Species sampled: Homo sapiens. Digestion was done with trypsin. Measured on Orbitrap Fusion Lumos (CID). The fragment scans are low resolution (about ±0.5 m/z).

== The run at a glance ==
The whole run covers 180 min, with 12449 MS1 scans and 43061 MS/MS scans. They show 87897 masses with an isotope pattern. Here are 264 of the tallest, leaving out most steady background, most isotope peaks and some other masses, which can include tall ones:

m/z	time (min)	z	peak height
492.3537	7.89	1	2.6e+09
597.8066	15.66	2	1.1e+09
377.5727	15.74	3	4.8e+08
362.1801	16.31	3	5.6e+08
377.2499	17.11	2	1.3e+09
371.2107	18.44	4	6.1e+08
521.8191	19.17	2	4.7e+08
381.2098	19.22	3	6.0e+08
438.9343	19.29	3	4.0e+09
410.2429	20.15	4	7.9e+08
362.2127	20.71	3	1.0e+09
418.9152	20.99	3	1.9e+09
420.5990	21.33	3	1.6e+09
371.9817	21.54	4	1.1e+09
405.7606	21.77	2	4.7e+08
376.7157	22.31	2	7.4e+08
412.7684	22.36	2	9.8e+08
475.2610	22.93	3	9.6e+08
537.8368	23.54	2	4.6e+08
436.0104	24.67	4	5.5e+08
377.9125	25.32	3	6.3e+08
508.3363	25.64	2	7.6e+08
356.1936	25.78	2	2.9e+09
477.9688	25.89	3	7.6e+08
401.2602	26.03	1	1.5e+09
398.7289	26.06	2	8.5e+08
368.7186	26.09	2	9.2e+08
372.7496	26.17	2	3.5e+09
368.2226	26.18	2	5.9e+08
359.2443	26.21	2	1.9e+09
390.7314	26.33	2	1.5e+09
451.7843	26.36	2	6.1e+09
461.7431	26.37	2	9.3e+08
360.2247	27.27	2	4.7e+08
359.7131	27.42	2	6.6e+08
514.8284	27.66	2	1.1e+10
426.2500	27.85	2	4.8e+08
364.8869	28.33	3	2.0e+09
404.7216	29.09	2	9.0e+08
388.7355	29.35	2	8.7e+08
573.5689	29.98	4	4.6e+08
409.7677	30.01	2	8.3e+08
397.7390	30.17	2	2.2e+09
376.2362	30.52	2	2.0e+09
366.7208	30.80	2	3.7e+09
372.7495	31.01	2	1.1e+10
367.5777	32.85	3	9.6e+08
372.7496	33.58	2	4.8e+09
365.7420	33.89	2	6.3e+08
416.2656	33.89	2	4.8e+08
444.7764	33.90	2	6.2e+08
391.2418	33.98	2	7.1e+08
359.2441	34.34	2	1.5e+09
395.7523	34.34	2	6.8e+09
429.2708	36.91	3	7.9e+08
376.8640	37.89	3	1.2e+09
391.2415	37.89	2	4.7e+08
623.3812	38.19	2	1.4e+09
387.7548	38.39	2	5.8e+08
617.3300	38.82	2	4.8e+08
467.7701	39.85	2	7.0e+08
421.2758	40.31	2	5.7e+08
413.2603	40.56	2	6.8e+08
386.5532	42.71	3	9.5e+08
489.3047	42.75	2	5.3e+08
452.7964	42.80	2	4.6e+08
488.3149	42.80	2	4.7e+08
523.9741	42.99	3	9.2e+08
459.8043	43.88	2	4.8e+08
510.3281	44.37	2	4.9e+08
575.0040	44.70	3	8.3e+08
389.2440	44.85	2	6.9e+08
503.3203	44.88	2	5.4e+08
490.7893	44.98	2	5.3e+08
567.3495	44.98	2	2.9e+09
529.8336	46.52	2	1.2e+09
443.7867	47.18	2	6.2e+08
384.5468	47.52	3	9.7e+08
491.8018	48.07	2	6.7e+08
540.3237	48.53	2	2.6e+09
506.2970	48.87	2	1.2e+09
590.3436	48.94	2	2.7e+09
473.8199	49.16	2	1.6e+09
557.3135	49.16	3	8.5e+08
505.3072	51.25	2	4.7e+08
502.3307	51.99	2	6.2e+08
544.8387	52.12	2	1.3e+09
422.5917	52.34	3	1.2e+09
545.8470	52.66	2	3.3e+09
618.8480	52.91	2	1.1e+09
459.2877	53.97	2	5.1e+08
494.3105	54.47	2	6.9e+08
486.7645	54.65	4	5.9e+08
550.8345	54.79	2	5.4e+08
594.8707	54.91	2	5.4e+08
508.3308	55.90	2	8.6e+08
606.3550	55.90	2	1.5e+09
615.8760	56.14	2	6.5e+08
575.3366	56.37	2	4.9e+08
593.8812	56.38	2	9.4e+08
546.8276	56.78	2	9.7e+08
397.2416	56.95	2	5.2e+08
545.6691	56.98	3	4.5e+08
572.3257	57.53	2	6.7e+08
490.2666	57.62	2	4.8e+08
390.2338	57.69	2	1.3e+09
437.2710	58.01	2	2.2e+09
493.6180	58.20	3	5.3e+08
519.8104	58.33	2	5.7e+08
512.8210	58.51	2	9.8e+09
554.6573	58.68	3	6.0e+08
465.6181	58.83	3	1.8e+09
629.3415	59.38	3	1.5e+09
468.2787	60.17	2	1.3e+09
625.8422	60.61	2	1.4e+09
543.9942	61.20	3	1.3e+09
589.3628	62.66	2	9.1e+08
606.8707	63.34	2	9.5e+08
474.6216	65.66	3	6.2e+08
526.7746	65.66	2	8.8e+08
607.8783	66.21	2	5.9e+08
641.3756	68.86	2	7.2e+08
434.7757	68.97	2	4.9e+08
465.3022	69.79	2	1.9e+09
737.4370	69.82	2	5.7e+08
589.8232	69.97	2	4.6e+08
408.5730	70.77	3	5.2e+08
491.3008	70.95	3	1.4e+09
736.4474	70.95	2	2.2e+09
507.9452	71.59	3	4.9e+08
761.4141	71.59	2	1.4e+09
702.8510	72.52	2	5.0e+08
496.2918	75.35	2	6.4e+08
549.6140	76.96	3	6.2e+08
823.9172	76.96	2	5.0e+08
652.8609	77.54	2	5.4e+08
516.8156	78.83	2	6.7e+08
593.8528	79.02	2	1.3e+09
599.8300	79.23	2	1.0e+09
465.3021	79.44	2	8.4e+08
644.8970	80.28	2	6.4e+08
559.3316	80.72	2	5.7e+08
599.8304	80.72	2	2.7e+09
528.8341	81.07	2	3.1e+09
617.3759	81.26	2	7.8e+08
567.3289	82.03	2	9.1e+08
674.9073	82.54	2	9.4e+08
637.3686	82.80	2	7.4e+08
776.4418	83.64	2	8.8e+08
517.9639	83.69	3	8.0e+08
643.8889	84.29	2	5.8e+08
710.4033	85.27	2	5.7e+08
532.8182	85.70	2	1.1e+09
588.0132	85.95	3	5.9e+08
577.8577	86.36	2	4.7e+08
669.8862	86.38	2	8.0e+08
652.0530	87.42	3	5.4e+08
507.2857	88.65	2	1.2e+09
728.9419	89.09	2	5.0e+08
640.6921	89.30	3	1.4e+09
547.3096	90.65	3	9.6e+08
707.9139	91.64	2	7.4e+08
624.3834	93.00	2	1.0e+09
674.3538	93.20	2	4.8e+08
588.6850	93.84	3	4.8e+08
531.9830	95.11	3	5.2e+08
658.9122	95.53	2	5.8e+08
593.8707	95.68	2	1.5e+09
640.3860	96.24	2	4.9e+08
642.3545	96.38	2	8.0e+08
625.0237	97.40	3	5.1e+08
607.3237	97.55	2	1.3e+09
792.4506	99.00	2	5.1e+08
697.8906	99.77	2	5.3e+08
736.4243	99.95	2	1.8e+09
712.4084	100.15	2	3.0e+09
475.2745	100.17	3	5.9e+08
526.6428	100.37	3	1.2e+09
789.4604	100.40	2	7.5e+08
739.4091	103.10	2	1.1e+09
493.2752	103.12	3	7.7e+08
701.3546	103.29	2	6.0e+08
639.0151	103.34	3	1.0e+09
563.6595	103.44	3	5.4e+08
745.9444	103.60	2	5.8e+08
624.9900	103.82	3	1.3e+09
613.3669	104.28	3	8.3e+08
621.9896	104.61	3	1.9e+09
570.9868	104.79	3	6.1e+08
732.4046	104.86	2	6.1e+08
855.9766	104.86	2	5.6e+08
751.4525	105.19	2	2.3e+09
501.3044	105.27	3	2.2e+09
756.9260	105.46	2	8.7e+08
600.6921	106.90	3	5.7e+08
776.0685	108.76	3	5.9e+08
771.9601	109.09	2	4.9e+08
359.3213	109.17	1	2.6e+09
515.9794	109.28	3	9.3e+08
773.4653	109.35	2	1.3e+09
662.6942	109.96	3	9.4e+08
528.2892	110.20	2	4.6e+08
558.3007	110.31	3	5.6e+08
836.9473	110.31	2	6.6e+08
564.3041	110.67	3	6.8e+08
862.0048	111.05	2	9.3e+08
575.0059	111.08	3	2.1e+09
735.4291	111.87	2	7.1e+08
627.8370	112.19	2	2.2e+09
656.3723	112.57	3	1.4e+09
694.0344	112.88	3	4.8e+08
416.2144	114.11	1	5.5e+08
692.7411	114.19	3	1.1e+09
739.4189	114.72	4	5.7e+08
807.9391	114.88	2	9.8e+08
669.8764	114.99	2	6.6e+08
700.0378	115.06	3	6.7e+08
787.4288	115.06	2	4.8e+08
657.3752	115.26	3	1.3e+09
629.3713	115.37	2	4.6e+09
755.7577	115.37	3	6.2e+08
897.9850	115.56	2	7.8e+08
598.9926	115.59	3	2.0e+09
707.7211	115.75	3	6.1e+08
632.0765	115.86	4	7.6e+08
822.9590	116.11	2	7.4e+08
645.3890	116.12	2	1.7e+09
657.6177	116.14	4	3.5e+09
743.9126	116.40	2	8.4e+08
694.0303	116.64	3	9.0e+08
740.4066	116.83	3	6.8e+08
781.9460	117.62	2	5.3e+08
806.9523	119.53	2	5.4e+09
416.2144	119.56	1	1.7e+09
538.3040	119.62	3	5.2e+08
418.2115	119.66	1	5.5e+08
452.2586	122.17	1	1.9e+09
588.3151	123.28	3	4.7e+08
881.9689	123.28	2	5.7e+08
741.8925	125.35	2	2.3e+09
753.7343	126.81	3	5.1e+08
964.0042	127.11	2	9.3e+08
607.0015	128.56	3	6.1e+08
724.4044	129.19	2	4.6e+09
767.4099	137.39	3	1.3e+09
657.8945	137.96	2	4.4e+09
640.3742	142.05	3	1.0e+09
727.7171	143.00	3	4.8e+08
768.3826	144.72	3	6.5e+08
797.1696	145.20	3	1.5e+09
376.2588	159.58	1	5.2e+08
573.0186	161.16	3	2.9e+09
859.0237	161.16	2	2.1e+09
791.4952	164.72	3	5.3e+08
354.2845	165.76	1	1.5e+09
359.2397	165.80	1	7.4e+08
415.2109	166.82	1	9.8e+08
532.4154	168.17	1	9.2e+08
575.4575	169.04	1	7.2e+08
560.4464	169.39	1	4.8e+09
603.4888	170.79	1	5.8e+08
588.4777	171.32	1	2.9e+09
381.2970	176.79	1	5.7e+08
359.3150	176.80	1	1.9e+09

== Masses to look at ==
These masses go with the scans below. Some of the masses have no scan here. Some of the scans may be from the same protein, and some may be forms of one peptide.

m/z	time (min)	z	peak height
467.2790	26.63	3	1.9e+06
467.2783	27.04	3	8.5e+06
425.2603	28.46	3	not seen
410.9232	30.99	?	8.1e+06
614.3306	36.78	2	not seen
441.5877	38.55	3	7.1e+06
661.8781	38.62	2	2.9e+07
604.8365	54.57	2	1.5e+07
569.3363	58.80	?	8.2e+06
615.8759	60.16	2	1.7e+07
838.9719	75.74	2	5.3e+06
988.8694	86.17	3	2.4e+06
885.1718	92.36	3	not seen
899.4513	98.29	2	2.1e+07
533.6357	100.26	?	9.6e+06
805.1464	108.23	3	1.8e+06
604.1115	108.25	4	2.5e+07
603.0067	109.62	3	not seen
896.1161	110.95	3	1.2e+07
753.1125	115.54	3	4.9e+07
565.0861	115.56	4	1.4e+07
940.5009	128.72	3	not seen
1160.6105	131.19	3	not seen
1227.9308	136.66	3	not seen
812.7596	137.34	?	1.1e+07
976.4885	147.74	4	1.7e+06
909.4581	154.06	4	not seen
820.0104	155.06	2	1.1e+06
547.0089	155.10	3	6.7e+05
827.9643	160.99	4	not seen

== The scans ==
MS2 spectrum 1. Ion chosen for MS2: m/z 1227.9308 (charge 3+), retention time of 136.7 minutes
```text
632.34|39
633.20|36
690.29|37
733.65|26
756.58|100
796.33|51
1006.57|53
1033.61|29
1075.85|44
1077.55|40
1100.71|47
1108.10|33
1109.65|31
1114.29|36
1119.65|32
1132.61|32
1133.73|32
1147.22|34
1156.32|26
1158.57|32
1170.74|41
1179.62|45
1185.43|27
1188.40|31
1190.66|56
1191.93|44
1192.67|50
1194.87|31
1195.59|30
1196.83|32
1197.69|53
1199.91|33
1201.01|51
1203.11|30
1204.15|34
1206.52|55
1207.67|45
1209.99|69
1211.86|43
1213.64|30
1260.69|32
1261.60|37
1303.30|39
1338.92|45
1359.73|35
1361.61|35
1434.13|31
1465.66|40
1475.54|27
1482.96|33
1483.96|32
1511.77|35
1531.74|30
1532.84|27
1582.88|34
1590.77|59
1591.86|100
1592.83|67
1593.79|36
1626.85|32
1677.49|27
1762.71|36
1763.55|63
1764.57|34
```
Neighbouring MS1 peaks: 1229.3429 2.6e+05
Ions assigned: 733.65 y2, 1033.61 y4, 1511.77 y8, 1626.85 y9, 1303.30 y16 2+, 1338.92 y17 2+, 1006.57 b7, 1077.55 b8, 1190.66 b9, 1465.66 b11, 1260.69 b19 2+, 1475.54 b22 2+
Top hit: [TMT6plex]-SSDEC[Carbamidomethyl]VVALC[Carbamidomethyl]DQWYLDYGEENWK[TMT6plex]K[TMT6plex]
Certainty: good, 90%
Lower-ranked matches: none
From: Leucine--tRNA ligase, cytoplasmic (LARS1, Q9P2J5)

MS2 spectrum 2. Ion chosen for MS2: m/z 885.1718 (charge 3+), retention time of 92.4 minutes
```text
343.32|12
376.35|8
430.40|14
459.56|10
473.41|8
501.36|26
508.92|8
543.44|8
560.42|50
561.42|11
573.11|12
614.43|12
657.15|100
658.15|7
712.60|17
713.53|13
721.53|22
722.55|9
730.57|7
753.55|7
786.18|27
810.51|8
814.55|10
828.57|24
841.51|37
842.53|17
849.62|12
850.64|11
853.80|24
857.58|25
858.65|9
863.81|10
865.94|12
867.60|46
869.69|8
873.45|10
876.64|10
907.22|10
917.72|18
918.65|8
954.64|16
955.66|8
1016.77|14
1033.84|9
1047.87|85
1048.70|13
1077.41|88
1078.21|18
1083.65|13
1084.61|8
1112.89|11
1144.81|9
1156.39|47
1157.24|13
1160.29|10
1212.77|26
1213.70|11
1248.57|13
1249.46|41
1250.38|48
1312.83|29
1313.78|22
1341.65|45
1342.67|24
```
Ions assigned: 376.35 y1, 560.42 y3, 917.72 y4, 459.56 y4 2+, 1016.77 y5, 508.92 y5 2+, 1144.81 y7, 573.11 y7 2+, 1312.83 y9, 657.15 y9 2+, 721.53 y10 2+, 786.18 y11 2+, 907.22 y13 2+, 1077.41 y17 2+, 1112.89 y18 2+, 1156.39 y19 2+, 343.32 b1, 430.40 b2, 501.36 b3, 841.51 b7, 954.64 b8, 1083.65 b9, 1212.77 b10, 1341.65 b11, 1047.87 b17 2+, 543.44 y3-NH3, 810.51 b15-H2O 2+, 473.41 a3, 712.60 b6 or y10-H2O 2+, 561.42 y3 isotope, 842.53 b7 isotope, 918.65 y4 isotope, 955.66 b8 isotope, 1084.61 b9 isotope, 1213.70 b10 isotope, 1313.78 y9 isotope, 1342.67 b11 isotope
Top hit: [TMT6plex]-ISAPGGEIEEEPAGAVK[TMT6plex]PSK[TMT6plex]
Certainty: firm, 99%
Lower-ranked matches: none
From: Dysferlin (DYSF, O75923)

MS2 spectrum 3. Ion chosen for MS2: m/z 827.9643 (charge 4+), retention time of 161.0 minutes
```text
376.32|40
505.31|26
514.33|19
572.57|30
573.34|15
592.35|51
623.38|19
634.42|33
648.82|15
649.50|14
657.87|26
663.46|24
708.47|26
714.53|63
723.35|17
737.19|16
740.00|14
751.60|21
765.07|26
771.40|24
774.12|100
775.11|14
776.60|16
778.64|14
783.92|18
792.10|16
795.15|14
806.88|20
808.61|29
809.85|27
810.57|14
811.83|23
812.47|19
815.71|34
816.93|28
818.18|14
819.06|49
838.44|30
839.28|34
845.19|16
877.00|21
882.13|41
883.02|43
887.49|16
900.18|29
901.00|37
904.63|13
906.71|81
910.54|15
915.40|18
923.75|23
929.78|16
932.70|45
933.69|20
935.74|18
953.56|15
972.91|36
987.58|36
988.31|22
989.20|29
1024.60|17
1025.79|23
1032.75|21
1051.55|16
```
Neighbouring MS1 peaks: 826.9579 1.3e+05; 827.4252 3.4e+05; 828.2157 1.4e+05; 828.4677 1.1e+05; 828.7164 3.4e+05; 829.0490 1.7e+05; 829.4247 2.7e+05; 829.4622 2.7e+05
Ions assigned: 376.32 y1, 505.31 y2, 592.35 y3, 663.46 y4, 776.60 y5, 751.60 y12 2+, 808.61 y13 2+, 882.13 y14 2+, 932.70 y15 2+, 989.20 y16 2+, 1032.75 y17 2+, 887.49 b6, 774.12 b13 2+, 904.63 b15 2+, 771.40 b5-NH3
Top hit: [TMT6plex]-AIM[Oxidation]NLVTGVTSLTFNPTTEILAIASEK[TMT6plex]
Certainty: firm, 99%
Lower-ranked matches: none
From: U3 small nucleolar RNA-associated protein 18 homolog (UTP18, Q9Y5J1)

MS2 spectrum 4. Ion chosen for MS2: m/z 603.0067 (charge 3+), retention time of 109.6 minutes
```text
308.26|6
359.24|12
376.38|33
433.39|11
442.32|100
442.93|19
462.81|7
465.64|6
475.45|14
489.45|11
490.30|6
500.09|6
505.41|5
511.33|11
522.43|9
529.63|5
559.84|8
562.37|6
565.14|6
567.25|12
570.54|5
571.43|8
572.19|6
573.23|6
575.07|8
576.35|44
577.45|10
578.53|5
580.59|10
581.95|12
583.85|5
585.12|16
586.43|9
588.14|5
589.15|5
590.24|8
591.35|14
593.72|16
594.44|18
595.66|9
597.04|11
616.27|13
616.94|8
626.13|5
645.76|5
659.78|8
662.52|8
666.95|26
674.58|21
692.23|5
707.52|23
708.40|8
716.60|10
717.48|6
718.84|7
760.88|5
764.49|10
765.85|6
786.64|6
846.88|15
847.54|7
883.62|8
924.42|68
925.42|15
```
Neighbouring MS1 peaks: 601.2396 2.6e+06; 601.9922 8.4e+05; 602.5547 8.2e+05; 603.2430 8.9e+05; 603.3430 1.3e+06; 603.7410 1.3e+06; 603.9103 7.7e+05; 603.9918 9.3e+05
Ions assigned: 376.38 y1, 475.45 y2, 576.35 y3, 786.64 y5, 883.62 y6, 442.32 y6 2+, 522.43 y7 2+, 359.24 b1, 764.49 b4, 924.42 b5, 462.81 b5 2+, 511.33 b6 2+, 559.84 b7 2+, 616.27 b8 2+, 666.95 b9 2+, 707.52 b10-H2O 2+, 577.45 y3 isotope, 925.42 b5 isotope
Top hit: [TMT6plex]-EELYC[Carbamidomethyl]PPITVK[TMT6plex]
Certainty: firm, 99%
Lower-ranked matches: none
From: Dysferlin (DYSF, O75923)

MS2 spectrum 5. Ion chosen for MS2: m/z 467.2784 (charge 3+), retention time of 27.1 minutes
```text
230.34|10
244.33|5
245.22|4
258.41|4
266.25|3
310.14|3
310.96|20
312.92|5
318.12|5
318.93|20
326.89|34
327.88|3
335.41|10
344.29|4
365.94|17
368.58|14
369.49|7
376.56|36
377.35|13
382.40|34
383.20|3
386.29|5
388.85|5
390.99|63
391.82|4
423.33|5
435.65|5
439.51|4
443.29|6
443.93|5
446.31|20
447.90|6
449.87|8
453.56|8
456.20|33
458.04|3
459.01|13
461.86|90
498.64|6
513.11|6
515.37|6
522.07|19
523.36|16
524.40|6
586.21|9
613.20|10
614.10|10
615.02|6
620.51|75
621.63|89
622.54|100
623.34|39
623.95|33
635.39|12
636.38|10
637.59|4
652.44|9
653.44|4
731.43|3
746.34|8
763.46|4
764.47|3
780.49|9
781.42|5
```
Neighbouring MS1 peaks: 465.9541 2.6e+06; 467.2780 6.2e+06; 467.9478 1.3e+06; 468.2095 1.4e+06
Ions assigned: 376.56 y1, 523.36 y2, 620.51 y3, 310.96 y3 2+, 386.29 b1, 515.37 b2, 652.44 b3, 326.89 b3 2+, 780.49 b4, 390.99 b4 2+, 439.51 b5 2+, 635.39 b3-NH3, 524.40 y2 isotope, 653.44 b3 isotope, 781.42 b4 isotope
Top hit: [TMT6plex]-REHQPFK[TMT6plex]
Certainty: firm, 99%
Lower-ranked matches: none
From: RNA ligase 1 (RLIG1, Q8N999)

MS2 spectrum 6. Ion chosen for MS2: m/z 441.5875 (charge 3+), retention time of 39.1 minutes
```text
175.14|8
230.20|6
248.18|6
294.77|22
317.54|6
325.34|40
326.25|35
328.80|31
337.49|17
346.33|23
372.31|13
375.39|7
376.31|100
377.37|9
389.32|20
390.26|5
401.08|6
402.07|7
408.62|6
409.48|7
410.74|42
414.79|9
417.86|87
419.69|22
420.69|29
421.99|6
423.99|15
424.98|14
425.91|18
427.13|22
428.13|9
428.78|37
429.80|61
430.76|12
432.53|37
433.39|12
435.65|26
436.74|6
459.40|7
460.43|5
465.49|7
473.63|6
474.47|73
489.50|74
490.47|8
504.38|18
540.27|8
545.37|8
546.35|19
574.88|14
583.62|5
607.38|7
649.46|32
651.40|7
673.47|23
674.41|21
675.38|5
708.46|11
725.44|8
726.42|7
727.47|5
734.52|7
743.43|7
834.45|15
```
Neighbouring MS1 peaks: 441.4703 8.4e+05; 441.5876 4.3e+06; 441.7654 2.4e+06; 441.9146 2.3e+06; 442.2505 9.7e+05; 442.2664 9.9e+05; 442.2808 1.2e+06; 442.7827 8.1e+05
Ions assigned: 376.31 y1, 489.50 y2, 649.46 y3, 325.34 y3 2+, 389.32 y4 2+, 432.53 y5 2+, 459.40 b2, 546.35 b3, 834.45 b5, 417.86 b5 2+, 474.47 b6 2+, 328.80 b4-H2O 2+, 435.65 prec-H2O 3+, 377.37 y1 isotope, 490.47 y2 isotope
Top hit: [TMT6plex]-QTSQC[Carbamidomethyl]LK[TMT6plex]
Certainty: good, 95%
Lower-ranked matches: none
From: Leucine--tRNA ligase, cytoplasmic (LARS1, Q9P2J5)

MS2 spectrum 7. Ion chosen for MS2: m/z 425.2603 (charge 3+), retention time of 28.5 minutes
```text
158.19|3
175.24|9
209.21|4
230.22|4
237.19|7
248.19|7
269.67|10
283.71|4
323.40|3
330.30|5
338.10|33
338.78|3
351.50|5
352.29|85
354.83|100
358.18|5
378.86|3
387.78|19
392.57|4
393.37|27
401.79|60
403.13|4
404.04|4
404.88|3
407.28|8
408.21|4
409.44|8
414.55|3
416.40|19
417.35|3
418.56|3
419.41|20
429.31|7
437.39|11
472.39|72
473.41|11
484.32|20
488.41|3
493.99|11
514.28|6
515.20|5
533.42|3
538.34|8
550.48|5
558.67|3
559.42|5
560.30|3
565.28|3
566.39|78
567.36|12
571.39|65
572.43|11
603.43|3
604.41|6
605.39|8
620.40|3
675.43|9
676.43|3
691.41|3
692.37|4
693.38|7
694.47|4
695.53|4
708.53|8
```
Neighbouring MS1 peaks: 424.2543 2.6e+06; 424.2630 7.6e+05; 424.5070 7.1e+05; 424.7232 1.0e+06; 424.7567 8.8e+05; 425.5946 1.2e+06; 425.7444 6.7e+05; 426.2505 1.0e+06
Ions assigned: 175.24 y1, 472.39 y4, 571.39 y5, 708.53 y6, 354.83 y6 2+, 429.31 b2, 566.39 b3, 352.29 b4 2+, 401.79 b5 2+, 437.39 b6 2+, 493.99 b7 2+, 550.48 b8 2+, 158.19 y1-NH3, 330.30 a1, 419.41 prec-H2O 3+, 473.41 y4 isotope, 567.36 b3 isotope, 572.43 y5 isotope
Top hit: [TMT6plex]-QAHHVALLR
Certainty: firm, 99%
Lower-ranked matches: none
From: Transmembrane protein 125 (TMEM125, Q96AQ2)

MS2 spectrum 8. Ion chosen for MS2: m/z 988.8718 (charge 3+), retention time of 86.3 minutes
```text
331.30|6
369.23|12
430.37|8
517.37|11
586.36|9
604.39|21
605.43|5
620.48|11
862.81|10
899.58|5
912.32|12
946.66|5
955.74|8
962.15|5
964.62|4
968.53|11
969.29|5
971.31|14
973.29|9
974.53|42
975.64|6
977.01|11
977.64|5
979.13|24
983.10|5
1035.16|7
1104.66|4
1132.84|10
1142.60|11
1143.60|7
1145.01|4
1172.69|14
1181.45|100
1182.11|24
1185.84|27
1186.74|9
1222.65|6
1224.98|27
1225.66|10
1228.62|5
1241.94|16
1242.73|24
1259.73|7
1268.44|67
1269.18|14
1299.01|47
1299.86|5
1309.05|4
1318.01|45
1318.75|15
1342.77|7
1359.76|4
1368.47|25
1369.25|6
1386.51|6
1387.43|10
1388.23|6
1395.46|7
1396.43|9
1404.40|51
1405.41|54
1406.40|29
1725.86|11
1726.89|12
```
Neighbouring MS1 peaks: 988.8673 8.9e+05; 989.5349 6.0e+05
Ions assigned: 369.23 y3, 1142.60 y11, 1342.77 y13, 1725.86 y18, 1132.84 y23 2+, 1181.45 y24 2+, 1224.98 y25 2+, 1268.44 y26 2+, 1318.01 y27 2+, 331.30 b1, 430.37 b2, 517.37 b3, 604.39 b4, 899.58 b7, 620.48 b10 2+, 862.81 b16 2+, 912.32 b17 2+, 955.74 b18 2+, 1185.84 b23 2+, 1299.01 b25 2+, 586.36 b4-H2O, 968.53 b8-H2O, 1222.65 b10-NH3, 1318.75 b11-H2O, 946.66 b18-H2O 2+, 605.43 b4 isotope, 1143.60 y11 isotope, 1726.89 y18 isotope
Top hit: [TMT6plex]-TVSSPPTSPRPGSAATVSASTSNIIPPR
Certainty: firm, 99%
Lower-ranked matches: none
From: Signal recognition particle subunit SRP72 (SRP72, O76094)

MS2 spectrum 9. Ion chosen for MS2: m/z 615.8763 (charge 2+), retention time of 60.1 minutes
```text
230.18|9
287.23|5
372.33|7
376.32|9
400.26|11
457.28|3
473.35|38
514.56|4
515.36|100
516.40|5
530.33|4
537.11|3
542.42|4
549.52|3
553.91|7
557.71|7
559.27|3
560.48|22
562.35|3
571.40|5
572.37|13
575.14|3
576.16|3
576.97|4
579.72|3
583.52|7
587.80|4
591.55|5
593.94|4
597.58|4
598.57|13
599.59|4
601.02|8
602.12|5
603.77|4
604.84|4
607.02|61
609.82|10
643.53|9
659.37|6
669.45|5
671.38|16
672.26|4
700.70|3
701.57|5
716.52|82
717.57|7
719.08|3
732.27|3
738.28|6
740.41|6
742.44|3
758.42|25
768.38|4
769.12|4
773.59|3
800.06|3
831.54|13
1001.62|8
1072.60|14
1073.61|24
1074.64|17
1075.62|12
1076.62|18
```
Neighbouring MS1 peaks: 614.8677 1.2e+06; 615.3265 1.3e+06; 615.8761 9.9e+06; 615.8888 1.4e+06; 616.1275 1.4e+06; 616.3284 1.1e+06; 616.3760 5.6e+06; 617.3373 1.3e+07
Ions assigned: 376.32 y1, 560.48 y3, 758.42 y5, 287.23 b1, 473.35 b3, 671.38 b5, 768.38 b6, 643.53 y4-H2O or a5, 607.02 prec-H2O 2+, 672.26 b5 isotope
Top hit: [TMT6plex]-GVSPTPSK[TMT6plex]
Certainty: tentative, 45%
Lower-ranked matches: something unlisted, tentative, 55%
From: Tastin (TROAP, Q12815), if the peptide is right

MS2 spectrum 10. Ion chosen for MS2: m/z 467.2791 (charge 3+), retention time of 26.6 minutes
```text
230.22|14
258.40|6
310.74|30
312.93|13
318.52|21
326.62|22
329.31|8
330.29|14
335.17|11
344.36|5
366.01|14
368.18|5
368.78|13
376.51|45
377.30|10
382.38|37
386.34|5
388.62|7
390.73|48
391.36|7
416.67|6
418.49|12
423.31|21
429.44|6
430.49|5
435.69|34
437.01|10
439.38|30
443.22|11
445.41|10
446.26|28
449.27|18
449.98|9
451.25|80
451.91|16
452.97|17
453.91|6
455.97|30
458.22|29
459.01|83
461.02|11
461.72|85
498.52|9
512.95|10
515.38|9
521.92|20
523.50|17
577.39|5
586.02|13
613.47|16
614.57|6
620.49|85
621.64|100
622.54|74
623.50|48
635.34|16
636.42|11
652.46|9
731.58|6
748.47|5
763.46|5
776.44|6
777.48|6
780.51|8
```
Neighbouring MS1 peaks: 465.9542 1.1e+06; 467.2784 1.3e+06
Same precursor as scan 5. The peaks in common include scan 5's b2, b3, b4, b4 2+, b5 2+, y1, y2 and y3.
Ions assigned: 376.51 y1, 523.50 y2, 620.49 y3, 748.47 y4, 386.34 b1, 515.38 b2, 258.40 b2 2+, 652.46 b3, 780.51 b4, 390.73 b4 2+, 439.38 b5 2+, 512.95 b6 2+, 731.58 y4-NH3, 461.72 prec-H2O 3+
Top hit: [TMT6plex]-REHQPFK[TMT6plex]
Certainty: firm, 99%
Lower-ranked matches: none
From: RNA ligase 1 (RLIG1, Q8N999)

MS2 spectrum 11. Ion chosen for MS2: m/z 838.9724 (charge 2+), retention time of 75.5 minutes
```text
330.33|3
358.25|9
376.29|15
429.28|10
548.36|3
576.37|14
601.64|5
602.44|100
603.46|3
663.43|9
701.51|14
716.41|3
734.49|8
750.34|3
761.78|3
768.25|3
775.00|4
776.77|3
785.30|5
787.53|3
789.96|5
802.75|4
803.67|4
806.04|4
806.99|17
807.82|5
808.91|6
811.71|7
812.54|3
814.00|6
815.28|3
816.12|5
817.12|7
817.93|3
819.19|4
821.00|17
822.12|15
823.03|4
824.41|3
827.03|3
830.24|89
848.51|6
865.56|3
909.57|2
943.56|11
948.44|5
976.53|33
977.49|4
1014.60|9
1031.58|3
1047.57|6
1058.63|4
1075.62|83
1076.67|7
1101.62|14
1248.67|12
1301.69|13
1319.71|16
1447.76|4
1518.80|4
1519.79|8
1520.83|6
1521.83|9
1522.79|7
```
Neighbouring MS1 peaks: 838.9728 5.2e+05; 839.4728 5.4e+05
Ions assigned: 376.29 y1, 602.44 y3, 701.51 y4, 943.56 y6, 1014.60 y7, 1101.62 y8, 1248.67 y9, 1319.71 y10, 358.25 b1, 429.28 b2, 576.37 b3, 663.43 b4, 734.49 b5, 848.51 b6, 976.53 b7, 1075.62 b8, 1301.69 b10, 716.41 b5-H2O, 1058.63 b8-NH3, 330.33 a1, 548.36 a3, 1047.57 a8, 830.24 prec-H2O 2+, 603.46 y3 isotope, 977.49 b7 isotope, 1076.67 b8 isotope
Top hit: [TMT6plex]-QAFSANQVPEK[TMT6plex]
Certainty: firm, 99%
Lower-ranked matches: none
From: All-trans-retinol 13,14-reductase (RETSAT, Q6NUM9)

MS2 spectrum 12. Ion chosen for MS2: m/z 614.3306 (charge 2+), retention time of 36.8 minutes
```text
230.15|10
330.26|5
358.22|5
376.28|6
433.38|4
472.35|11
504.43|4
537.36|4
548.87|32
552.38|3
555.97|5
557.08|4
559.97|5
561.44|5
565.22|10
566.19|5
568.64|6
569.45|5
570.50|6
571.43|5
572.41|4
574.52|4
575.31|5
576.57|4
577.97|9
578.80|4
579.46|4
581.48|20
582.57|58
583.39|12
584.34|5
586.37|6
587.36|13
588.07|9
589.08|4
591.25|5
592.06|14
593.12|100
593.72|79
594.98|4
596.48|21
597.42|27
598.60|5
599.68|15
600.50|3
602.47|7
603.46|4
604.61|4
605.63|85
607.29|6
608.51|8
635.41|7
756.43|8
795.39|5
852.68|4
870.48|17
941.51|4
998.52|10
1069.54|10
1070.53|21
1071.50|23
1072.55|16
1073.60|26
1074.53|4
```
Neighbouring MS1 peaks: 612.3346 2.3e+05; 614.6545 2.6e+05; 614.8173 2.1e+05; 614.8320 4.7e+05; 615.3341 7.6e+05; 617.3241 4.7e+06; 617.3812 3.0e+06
Ions assigned: 376.28 y1, 433.38 y2, 756.43 y4, 870.48 y5, 941.51 y6, 358.22 b2, 472.35 b3, 635.41 b4, 795.39 b5, 575.31 y3-H2O, 330.26 a2, 605.63 prec-H2O 2+
Top hit: [TMT6plex]-GANYC[Carbamidomethyl]GK[TMT6plex]
Certainty: firm, 99%
Lower-ranked matches: none
From: Dysferlin (DYSF, O75923)

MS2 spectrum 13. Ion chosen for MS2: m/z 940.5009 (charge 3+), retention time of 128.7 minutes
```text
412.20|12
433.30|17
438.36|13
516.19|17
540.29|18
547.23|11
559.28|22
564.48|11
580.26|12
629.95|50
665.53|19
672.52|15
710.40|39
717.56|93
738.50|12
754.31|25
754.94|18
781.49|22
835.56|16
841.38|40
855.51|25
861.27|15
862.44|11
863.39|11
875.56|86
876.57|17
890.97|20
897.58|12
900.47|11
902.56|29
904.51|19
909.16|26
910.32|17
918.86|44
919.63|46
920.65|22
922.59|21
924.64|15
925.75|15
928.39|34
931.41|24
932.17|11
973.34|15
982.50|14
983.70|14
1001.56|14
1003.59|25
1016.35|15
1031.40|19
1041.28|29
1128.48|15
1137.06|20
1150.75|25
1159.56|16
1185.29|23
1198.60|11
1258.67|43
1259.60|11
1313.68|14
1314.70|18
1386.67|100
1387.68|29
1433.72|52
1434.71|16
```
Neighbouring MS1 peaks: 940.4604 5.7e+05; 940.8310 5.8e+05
Ions assigned: 433.30 y2, 564.48 y3, 665.53 y4, 875.56 y6, 438.36 y6 2+, 1003.59 y7, 1150.75 y8, 1433.72 y11, 717.56 y11 2+, 781.49 y12 2+, 559.28 b3, 672.52 b4, 902.56 b6, 1159.56 b8, 1258.67 b9, 629.95 b9 2+, 1386.67 b10, 835.56 b13 2+, 909.16 b14 2+, 973.34 b15 2+, 1185.29 b19-H2O 2+, 876.57 y6 isotope, 1259.60 b9 isotope, 1387.68 b10 isotope, 1434.71 y11 isotope
Top hit: [TMT6plex]-LSEITEEQVQPDAFQPITMGK[TMT6plex]
Certainty: firm, 99%
Lower-ranked matches: none
From: Guanine nucleotide exchange factor subunit RIC1 (RIC1, Q4ADV7)

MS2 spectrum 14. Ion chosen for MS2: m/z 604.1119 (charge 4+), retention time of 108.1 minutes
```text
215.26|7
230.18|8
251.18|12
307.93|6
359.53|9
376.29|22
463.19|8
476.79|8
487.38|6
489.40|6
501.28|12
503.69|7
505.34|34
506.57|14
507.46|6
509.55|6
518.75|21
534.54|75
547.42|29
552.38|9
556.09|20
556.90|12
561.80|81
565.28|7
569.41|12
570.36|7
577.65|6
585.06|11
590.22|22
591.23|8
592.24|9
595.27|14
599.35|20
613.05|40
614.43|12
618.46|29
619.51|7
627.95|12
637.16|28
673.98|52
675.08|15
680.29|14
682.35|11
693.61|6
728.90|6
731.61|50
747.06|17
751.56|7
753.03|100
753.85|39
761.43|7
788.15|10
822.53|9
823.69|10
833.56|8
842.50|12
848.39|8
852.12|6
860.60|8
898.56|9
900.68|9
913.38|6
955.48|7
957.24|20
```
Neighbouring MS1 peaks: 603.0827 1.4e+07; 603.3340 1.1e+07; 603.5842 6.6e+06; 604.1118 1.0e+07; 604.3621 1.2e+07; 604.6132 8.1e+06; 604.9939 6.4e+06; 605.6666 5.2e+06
Ions assigned: 376.29 y1, 505.34 y2, 618.46 y3, 860.60 y5, 673.98 y7 2+, 788.15 y9 2+, 823.69 y10 2+, 852.12 y11 2+, 900.68 y12 2+, 957.24 y13 2+, 501.28 b2, 251.18 b2 2+, 614.43 b3, 307.93 b3 2+, 476.79 b7 2+, 534.54 b8 2+, 561.80 b11 3+, 898.56 b12 2+, 680.29 b14 3+, 487.38 y2-H2O, 751.56 b5-NH3, 822.53 b6-NH3, 731.61 y4 or y8 2+, 619.51 y3 isotope
Top hit: [TMT6plex]-RDLPGALDEK[TMT6plex]ELIEK[TMT6plex]
Certainty: firm, 99%
Lower-ranked matches: none
From: ADP-ribosylation factor-like protein 8A (ARL8A, Q96BM9)

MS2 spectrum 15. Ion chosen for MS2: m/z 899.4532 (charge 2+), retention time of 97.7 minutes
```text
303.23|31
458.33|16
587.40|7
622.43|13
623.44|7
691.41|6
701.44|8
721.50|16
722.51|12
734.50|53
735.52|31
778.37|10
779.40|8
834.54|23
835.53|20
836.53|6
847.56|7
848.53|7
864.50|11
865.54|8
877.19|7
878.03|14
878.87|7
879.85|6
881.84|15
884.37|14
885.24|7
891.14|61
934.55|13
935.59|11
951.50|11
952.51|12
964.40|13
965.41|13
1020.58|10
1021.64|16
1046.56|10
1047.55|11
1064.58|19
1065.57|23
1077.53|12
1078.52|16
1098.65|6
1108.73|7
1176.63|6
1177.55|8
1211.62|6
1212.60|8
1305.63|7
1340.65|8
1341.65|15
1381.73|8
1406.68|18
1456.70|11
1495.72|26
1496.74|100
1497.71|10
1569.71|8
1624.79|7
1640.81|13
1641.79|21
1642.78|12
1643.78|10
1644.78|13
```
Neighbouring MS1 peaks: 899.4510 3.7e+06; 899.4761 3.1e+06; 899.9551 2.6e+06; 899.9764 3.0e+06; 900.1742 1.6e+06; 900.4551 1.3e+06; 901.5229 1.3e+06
Ions assigned: 303.23 y2, 691.41 y6, 778.37 y7, 964.40 y8, 1077.53 y9, 1176.63 y10, 622.43 b3, 721.50 b4, 834.54 b5, 1020.58 b6, 1495.72 b11, 623.44 b3 isotope
Top hit: [TMT6plex]-YTQVLWSGSEDQR
Certainty: firm, 99%
Lower-ranked matches: none
From: Integrin alpha-3 (ITGA3, P26006)

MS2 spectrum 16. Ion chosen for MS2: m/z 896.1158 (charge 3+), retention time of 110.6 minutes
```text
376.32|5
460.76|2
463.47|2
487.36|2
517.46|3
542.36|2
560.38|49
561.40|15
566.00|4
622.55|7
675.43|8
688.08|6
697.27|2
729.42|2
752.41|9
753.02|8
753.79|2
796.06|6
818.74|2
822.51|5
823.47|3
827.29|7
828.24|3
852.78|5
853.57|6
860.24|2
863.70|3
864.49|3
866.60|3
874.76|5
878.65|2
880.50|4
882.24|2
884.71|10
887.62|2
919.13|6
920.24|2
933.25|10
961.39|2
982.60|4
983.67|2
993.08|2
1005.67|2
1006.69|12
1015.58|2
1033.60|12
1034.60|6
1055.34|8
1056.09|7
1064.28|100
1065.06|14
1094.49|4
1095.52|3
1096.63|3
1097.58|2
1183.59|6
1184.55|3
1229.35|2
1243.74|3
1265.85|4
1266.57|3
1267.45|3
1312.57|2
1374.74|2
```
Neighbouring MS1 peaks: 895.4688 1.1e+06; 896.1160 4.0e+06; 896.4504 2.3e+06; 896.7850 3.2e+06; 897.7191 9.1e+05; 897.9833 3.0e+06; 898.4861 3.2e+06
Ions assigned: 376.32 y1, 463.47 y2, 560.38 y3, 675.43 y4, 822.51 y5, 982.60 y6, 1096.63 y7, 1183.59 y8, 1312.57 y9, 460.76 b6 2+, 1033.60 b7, 1243.74 b9, 622.55 b9 2+, 1374.74 b10, 688.08 b10 2+, 752.41 b11 2+, 796.06 b12 2+, 933.25 b14 2+, 1006.69 b15 2+, 1064.28 b16 2+, 1015.58 b7-H2O, 561.40 y3 isotope, 823.47 y5 isotope, 983.67 y6 isotope, 1034.60 b7 isotope, 1097.58 y7 isotope, 1184.55 y8 isotope
Top hit: [TMT6plex]-YREANGLPIMESNC[Carbamidomethyl]FDPSK[TMT6plex]
Certainty: firm, 99%
Lower-ranked matches: none
From: NADH dehydrogenase [ubiquinone] 1 beta subcomplex subunit 11, mitochondrial (NDUFB11, Q9NX14)

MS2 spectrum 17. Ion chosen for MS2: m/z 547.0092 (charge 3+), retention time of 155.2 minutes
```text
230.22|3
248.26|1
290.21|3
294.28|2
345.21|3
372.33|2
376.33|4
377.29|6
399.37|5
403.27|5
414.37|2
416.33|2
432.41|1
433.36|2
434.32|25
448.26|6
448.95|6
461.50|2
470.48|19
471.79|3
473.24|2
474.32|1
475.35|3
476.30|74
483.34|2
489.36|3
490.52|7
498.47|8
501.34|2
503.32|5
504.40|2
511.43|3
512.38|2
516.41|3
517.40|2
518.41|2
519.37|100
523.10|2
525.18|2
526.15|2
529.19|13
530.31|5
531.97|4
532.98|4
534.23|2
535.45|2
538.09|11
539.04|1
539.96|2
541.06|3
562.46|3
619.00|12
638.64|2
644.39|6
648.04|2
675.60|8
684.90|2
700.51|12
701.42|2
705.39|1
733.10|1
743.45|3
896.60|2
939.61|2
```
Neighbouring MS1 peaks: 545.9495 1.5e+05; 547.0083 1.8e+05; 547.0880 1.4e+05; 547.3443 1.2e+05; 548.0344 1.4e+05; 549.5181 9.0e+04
Ions assigned: 290.21 y2, 403.27 y3, 516.41 y4, 644.39 y5, 743.45 y6, 939.61 y8, 470.48 y8 2+, 377.29 b1, 700.51 b4, 896.60 b6, 448.95 b6 2+, 562.46 b8 2+, 619.00 b9 2+, 675.60 b10 2+, 489.36 b7-H2O 2+, 517.40 y4 isotope, 701.42 b4 isotope
Top hit: [TMT6plex]-FLPLPVVQLLDR
Certainty: firm, 99%
Lower-ranked matches: none
From: All-trans-retinol 13,14-reductase (RETSAT, Q6NUM9)

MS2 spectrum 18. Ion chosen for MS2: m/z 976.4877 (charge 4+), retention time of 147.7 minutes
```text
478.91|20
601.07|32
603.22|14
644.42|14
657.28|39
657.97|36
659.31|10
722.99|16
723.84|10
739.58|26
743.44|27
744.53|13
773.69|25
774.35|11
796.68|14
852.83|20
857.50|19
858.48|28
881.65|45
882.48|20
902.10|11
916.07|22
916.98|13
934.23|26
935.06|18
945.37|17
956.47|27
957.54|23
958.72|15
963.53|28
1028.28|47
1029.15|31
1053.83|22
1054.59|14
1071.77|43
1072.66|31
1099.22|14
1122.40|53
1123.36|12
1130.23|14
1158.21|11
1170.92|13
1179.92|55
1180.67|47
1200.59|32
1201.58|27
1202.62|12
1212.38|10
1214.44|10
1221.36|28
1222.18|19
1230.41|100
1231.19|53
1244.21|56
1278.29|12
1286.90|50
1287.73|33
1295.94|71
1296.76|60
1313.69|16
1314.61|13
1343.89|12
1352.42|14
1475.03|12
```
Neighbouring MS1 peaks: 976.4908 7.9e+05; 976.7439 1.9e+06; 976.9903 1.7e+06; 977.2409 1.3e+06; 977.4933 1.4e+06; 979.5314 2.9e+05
Ions assigned: 739.58 y10 2+, 934.23 y13 2+, 1028.28 y15 2+, 1071.77 y16 2+, 1122.40 y17 2+, 1179.92 y18 2+, 1230.41 y19 2+, 1295.94 y20 2+, 1352.42 y21 2+, 902.10 y21 3+, 644.42 b4, 743.44 b5, 857.50 b6, 956.47 b7, 1200.59 b9, 1313.69 b10, 916.07 b15-H2O 2+, 744.53 b5 isotope, 1201.58 b9 isotope, 1314.61 b10 isotope
Top hit: [TMT6plex]-LDDAVNVDEIMTDTSTSYLLC[Carbamidomethyl]ISENK[TMT6plex]ENVR
Certainty: firm, 99%
Lower-ranked matches: none
From: DNA mismatch repair protein Msh3 (MSH3, P20585)

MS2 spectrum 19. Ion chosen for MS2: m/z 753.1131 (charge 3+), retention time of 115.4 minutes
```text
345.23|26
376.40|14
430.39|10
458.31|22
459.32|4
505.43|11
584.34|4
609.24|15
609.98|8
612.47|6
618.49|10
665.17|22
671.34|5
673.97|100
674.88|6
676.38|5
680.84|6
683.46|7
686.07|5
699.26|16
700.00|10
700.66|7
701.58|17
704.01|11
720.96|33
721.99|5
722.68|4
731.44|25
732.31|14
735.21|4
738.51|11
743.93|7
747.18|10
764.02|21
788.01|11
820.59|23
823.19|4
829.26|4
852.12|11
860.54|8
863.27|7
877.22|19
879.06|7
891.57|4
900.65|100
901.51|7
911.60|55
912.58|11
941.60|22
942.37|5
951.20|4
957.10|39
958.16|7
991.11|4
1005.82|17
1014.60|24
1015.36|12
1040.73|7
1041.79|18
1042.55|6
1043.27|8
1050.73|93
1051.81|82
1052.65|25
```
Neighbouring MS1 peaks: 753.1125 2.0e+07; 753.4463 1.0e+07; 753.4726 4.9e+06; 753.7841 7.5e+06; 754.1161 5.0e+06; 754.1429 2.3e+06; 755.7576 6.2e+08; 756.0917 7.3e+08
Compared with scan 14, the neutral mass is about 156.10 Da lighter. Shared peaks include that scan's y2, y3, y5, y7 2+, y9 2+, y11 2+, y12 2+ and y13 2+. Shifted by that mass, divided by the ion's charge: that scan's b2 to 345.23 (b1 here), b3 to 458.31 (b2 here), b12 2+ to 820.59 (b11 2+ here).
Ions assigned: 376.40 y1, 505.43 y2, 618.49 y3, 860.54 y5, 673.97 y7 2+, 788.01 y9 2+, 852.12 y11 2+, 900.65 y12 2+, 957.10 y13 2+, 345.23 b1, 458.31 b2, 612.47 b4, 683.46 b5, 911.60 b7, 1040.73 b8, 764.02 b10 2+, 820.59 b11 2+, 877.22 b12 2+, 941.60 b13 2+, 430.39 a2, 731.44 y4 or y8 2+, 747.18 prec-H2O 3+, 459.32 b2 isotope, 912.58 b7 isotope
Top hit: [TMT6plex]-DLPGALDEK[TMT6plex]ELIEK[TMT6plex]
Certainty: firm, 99%
Lower-ranked matches: none
From: ADP-ribosylation factor-like protein 8A (ARL8A, Q96BM9)

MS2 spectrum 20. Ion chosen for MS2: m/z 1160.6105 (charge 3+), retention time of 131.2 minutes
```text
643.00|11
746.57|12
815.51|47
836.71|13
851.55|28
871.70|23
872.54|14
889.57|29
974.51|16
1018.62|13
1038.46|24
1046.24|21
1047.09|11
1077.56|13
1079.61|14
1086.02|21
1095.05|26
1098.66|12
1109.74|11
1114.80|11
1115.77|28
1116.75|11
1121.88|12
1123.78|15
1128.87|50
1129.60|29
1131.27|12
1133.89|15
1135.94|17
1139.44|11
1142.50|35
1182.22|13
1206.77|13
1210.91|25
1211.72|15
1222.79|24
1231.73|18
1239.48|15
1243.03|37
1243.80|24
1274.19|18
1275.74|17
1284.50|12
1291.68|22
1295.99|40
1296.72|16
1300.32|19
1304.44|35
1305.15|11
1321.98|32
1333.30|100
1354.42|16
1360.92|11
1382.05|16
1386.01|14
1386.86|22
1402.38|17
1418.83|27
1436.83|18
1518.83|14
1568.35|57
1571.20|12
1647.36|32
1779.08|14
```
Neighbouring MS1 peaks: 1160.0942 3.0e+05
Ions assigned: 889.57 y6, 1018.62 y7, 1291.68 y9, 1518.83 y11, 1779.08 y13, 1333.30 y19 2+, 1568.35 y23 2+, 1046.24 y23 3+, 815.51 b5, 851.55 b11 2+, 1038.46 b14 2+, 1095.05 b15 2+, 1231.73 b17 2+, 1295.99 b18 2+, 1402.38 b20 2+, 1386.86 y10-H2O, 1222.79 b17-H2O 2+
Top hit: [TMT6plex]-N[Deamidated]NQLDPTSK[TMT6plex]EDFLNIC[Carbamidomethyl]IEPDTISK[TMT6plex]
Certainty: tentative, 40%
Lower-ranked matches: [TMT6plex]-NN[Deamidated]QLDPTSK[TMT6plex]EDFLNIC[Carbamidomethyl]IEPDTISK[TMT6plex], speculative, 35%; [TMT6plex]-NNQ[Deamidated]LDPTSK[TMT6plex]EDFLNIC[Carbamidomethyl]IEPDTISK[TMT6plex], speculative, 10%
Same sequence; the site is what is uncertain.
From: Acylglycerol kinase, mitochondrial (AGK, Q53H12)

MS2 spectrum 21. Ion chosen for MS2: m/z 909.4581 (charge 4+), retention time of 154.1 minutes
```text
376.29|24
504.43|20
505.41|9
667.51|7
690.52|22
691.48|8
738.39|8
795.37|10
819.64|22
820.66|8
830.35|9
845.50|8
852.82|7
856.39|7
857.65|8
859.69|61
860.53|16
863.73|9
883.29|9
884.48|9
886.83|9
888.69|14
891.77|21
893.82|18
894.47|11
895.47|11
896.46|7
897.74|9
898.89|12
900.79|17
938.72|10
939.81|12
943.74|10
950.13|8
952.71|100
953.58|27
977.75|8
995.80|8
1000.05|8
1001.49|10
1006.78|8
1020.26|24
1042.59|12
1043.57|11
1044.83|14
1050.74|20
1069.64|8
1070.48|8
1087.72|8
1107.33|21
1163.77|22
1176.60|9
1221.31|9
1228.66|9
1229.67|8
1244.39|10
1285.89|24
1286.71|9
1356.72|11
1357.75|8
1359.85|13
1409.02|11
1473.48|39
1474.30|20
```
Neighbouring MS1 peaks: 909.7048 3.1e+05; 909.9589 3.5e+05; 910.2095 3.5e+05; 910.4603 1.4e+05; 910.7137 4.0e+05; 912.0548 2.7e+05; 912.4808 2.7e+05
Ions assigned: 376.29 y1, 504.43 y2, 690.52 y3, 819.64 y4, 1069.64 y25 3+, 795.37 b12 2+, 859.69 b14 2+, 952.71 b15 2+, 1050.74 b17 2+, 1107.33 b18 2+, 1163.77 b19 2+, 1221.31 b20 2+, 1285.89 b21 2+, 1409.02 b23 2+, 1473.48 b24 2+, 943.74 b15-H2O 2+, 505.41 y2 isotope, 691.48 y3 isotope, 820.66 y4 isotope
Top hit: [TMT6plex]-TVHADLSNYDEDGAWPVLLDEFVEWQK[TMT6plex]
Certainty: firm, 99%
Lower-ranked matches: none
From: DCN1-like protein 5 (DCUN1D5, Q9BTE7)

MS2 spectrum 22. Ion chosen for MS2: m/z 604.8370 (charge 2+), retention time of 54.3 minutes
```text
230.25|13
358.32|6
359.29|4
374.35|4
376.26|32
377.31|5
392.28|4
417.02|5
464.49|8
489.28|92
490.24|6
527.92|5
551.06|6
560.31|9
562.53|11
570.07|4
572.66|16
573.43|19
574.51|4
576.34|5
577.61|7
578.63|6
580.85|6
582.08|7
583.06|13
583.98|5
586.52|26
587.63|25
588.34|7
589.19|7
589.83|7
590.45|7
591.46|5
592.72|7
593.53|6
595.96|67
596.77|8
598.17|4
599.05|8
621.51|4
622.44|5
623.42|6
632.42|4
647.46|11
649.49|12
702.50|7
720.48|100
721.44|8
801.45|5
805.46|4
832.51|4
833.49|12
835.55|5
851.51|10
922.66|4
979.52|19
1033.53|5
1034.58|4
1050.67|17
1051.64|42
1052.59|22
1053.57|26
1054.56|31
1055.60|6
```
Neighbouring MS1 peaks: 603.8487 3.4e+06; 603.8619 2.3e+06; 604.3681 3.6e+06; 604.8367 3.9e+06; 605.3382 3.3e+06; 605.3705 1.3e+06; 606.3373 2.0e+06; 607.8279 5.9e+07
Ions assigned: 376.26 y1, 562.53 y2, 649.49 y3, 720.48 y4, 835.55 y5, 922.66 y6, 374.35 b2, 489.28 b3, 560.31 b4, 647.46 b5, 833.49 b6, 358.32 y1-H2O, 632.42 y3-NH3, 702.50 y4-H2O, 805.46 a6, 595.96 prec-H2O 2+, 377.31 y1 isotope, 490.24 b3 isotope, 721.44 y4 isotope
Top hit: [TMT6plex]-GSDASWK[TMT6plex]
Certainty: firm, 99%
Lower-ranked matches: none
From: H/ACA ribonucleoprotein complex non-core subunit NAF1 (NAF1, Q96HR8)

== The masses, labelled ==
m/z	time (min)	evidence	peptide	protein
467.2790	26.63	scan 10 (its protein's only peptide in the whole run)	[TMT6plex]-REHQPFK[TMT6plex]	RLIG1 (rests on one peptide)
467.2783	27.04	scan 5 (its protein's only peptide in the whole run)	[TMT6plex]-REHQPFK[TMT6plex]	RLIG1 (rests on one peptide)
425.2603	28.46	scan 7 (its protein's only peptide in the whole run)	[TMT6plex]-QAHHVALLR	TMEM125 (rests on one peptide)
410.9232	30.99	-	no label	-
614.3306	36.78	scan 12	[TMT6plex]-GANYC[Carbamidomethyl]GK[TMT6plex]	DYSF
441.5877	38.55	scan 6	[TMT6plex]-QTSQC[Carbamidomethyl]LK[TMT6plex]	LARS1
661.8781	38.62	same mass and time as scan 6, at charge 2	[TMT6plex]-QTSQC[Carbamidomethyl]LK[TMT6plex]	LARS1
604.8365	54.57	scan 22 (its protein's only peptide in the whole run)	[TMT6plex]-GSDASWK[TMT6plex]	NAF1 (rests on one peptide)
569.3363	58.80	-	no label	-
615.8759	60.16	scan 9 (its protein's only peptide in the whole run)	[TMT6plex]-GVSPTPSK[TMT6plex] (only a guess)	TROAP, if the peptide is right (rests on one peptide)
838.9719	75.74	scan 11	[TMT6plex]-QAFSANQVPEK[TMT6plex]	RETSAT
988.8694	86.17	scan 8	[TMT6plex]-TVSSPPTSPRPGSAATVSASTSNIIPPR	SRP72
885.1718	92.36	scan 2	[TMT6plex]-ISAPGGEIEEEPAGAVK[TMT6plex]PSK[TMT6plex]	DYSF
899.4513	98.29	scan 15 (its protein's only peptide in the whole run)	[TMT6plex]-YTQVLWSGSEDQR	ITGA3 (rests on one peptide)
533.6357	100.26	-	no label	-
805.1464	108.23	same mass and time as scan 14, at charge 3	[TMT6plex]-RDLPGALDEK[TMT6plex]ELIEK[TMT6plex]	ARL8A
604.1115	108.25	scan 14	[TMT6plex]-RDLPGALDEK[TMT6plex]ELIEK[TMT6plex]	ARL8A
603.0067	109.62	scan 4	[TMT6plex]-EELYC[Carbamidomethyl]PPITVK[TMT6plex]	DYSF
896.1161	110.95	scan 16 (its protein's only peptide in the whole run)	[TMT6plex]-YREANGLPIMESNC[Carbamidomethyl]FDPSK[TMT6plex]	NDUFB11 (rests on one peptide)
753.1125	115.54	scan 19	[TMT6plex]-DLPGALDEK[TMT6plex]ELIEK[TMT6plex]	ARL8A
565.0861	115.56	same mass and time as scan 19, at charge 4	[TMT6plex]-DLPGALDEK[TMT6plex]ELIEK[TMT6plex]	ARL8A
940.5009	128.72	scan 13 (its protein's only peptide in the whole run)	[TMT6plex]-LSEITEEQVQPDAFQPITMGK[TMT6plex]	RIC1 (rests on one peptide)
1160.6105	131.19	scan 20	[TMT6plex]-N[Deamidated]NQLDPTSK[TMT6plex]EDFLNIC[Carbamidomethyl]IEPDTISK[TMT6plex] (site uncertain)	AGK
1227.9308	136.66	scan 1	[TMT6plex]-SSDEC[Carbamidomethyl]VVALC[Carbamidomethyl]DQWYLDYGEENWK[TMT6plex]K[TMT6plex]	LARS1
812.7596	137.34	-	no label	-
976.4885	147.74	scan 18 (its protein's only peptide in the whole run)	[TMT6plex]-LDDAVNVDEIMTDTSTSYLLC[Carbamidomethyl]ISENK[TMT6plex]ENVR	MSH3 (rests on one peptide)
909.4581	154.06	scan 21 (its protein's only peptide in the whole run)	[TMT6plex]-TVHADLSNYDEDGAWPVLLDEFVEWQK[TMT6plex]	DCUN1D5 (rests on one peptide)
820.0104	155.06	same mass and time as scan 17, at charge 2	[TMT6plex]-FLPLPVVQLLDR	RETSAT
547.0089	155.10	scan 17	[TMT6plex]-FLPLPVVQLLDR	RETSAT
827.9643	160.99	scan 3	[TMT6plex]-AIM[Oxidation]NLVTGVTSLTFNPTTEILAIASEK[TMT6plex]	UTP18

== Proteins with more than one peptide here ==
- Scans 1 and 6: 2 peptides of Leucine--tRNA ligase, cytoplasmic (LARS1, Q9P2J5). These scans cover residues 518-548 of its 1176 residues.
- Scans 2, 4 and 12: 3 peptides of Dysferlin (DYSF, O75923). These scans cover residues 485-504, 820-826 and 1394-1404 of its 2080 residues.
- Scans 11 and 17: 2 peptides of All-trans-retinol 13,14-reductase (RETSAT, Q6NUM9). These scans cover residues 57-67 and 213-224 of its 610 residues.
- Scans 14 and 19: 2 peptides of ADP-ribosylation factor-like protein 8A (ARL8A, Q96BM9). These scans cover residues 132-146 of its 186 residues.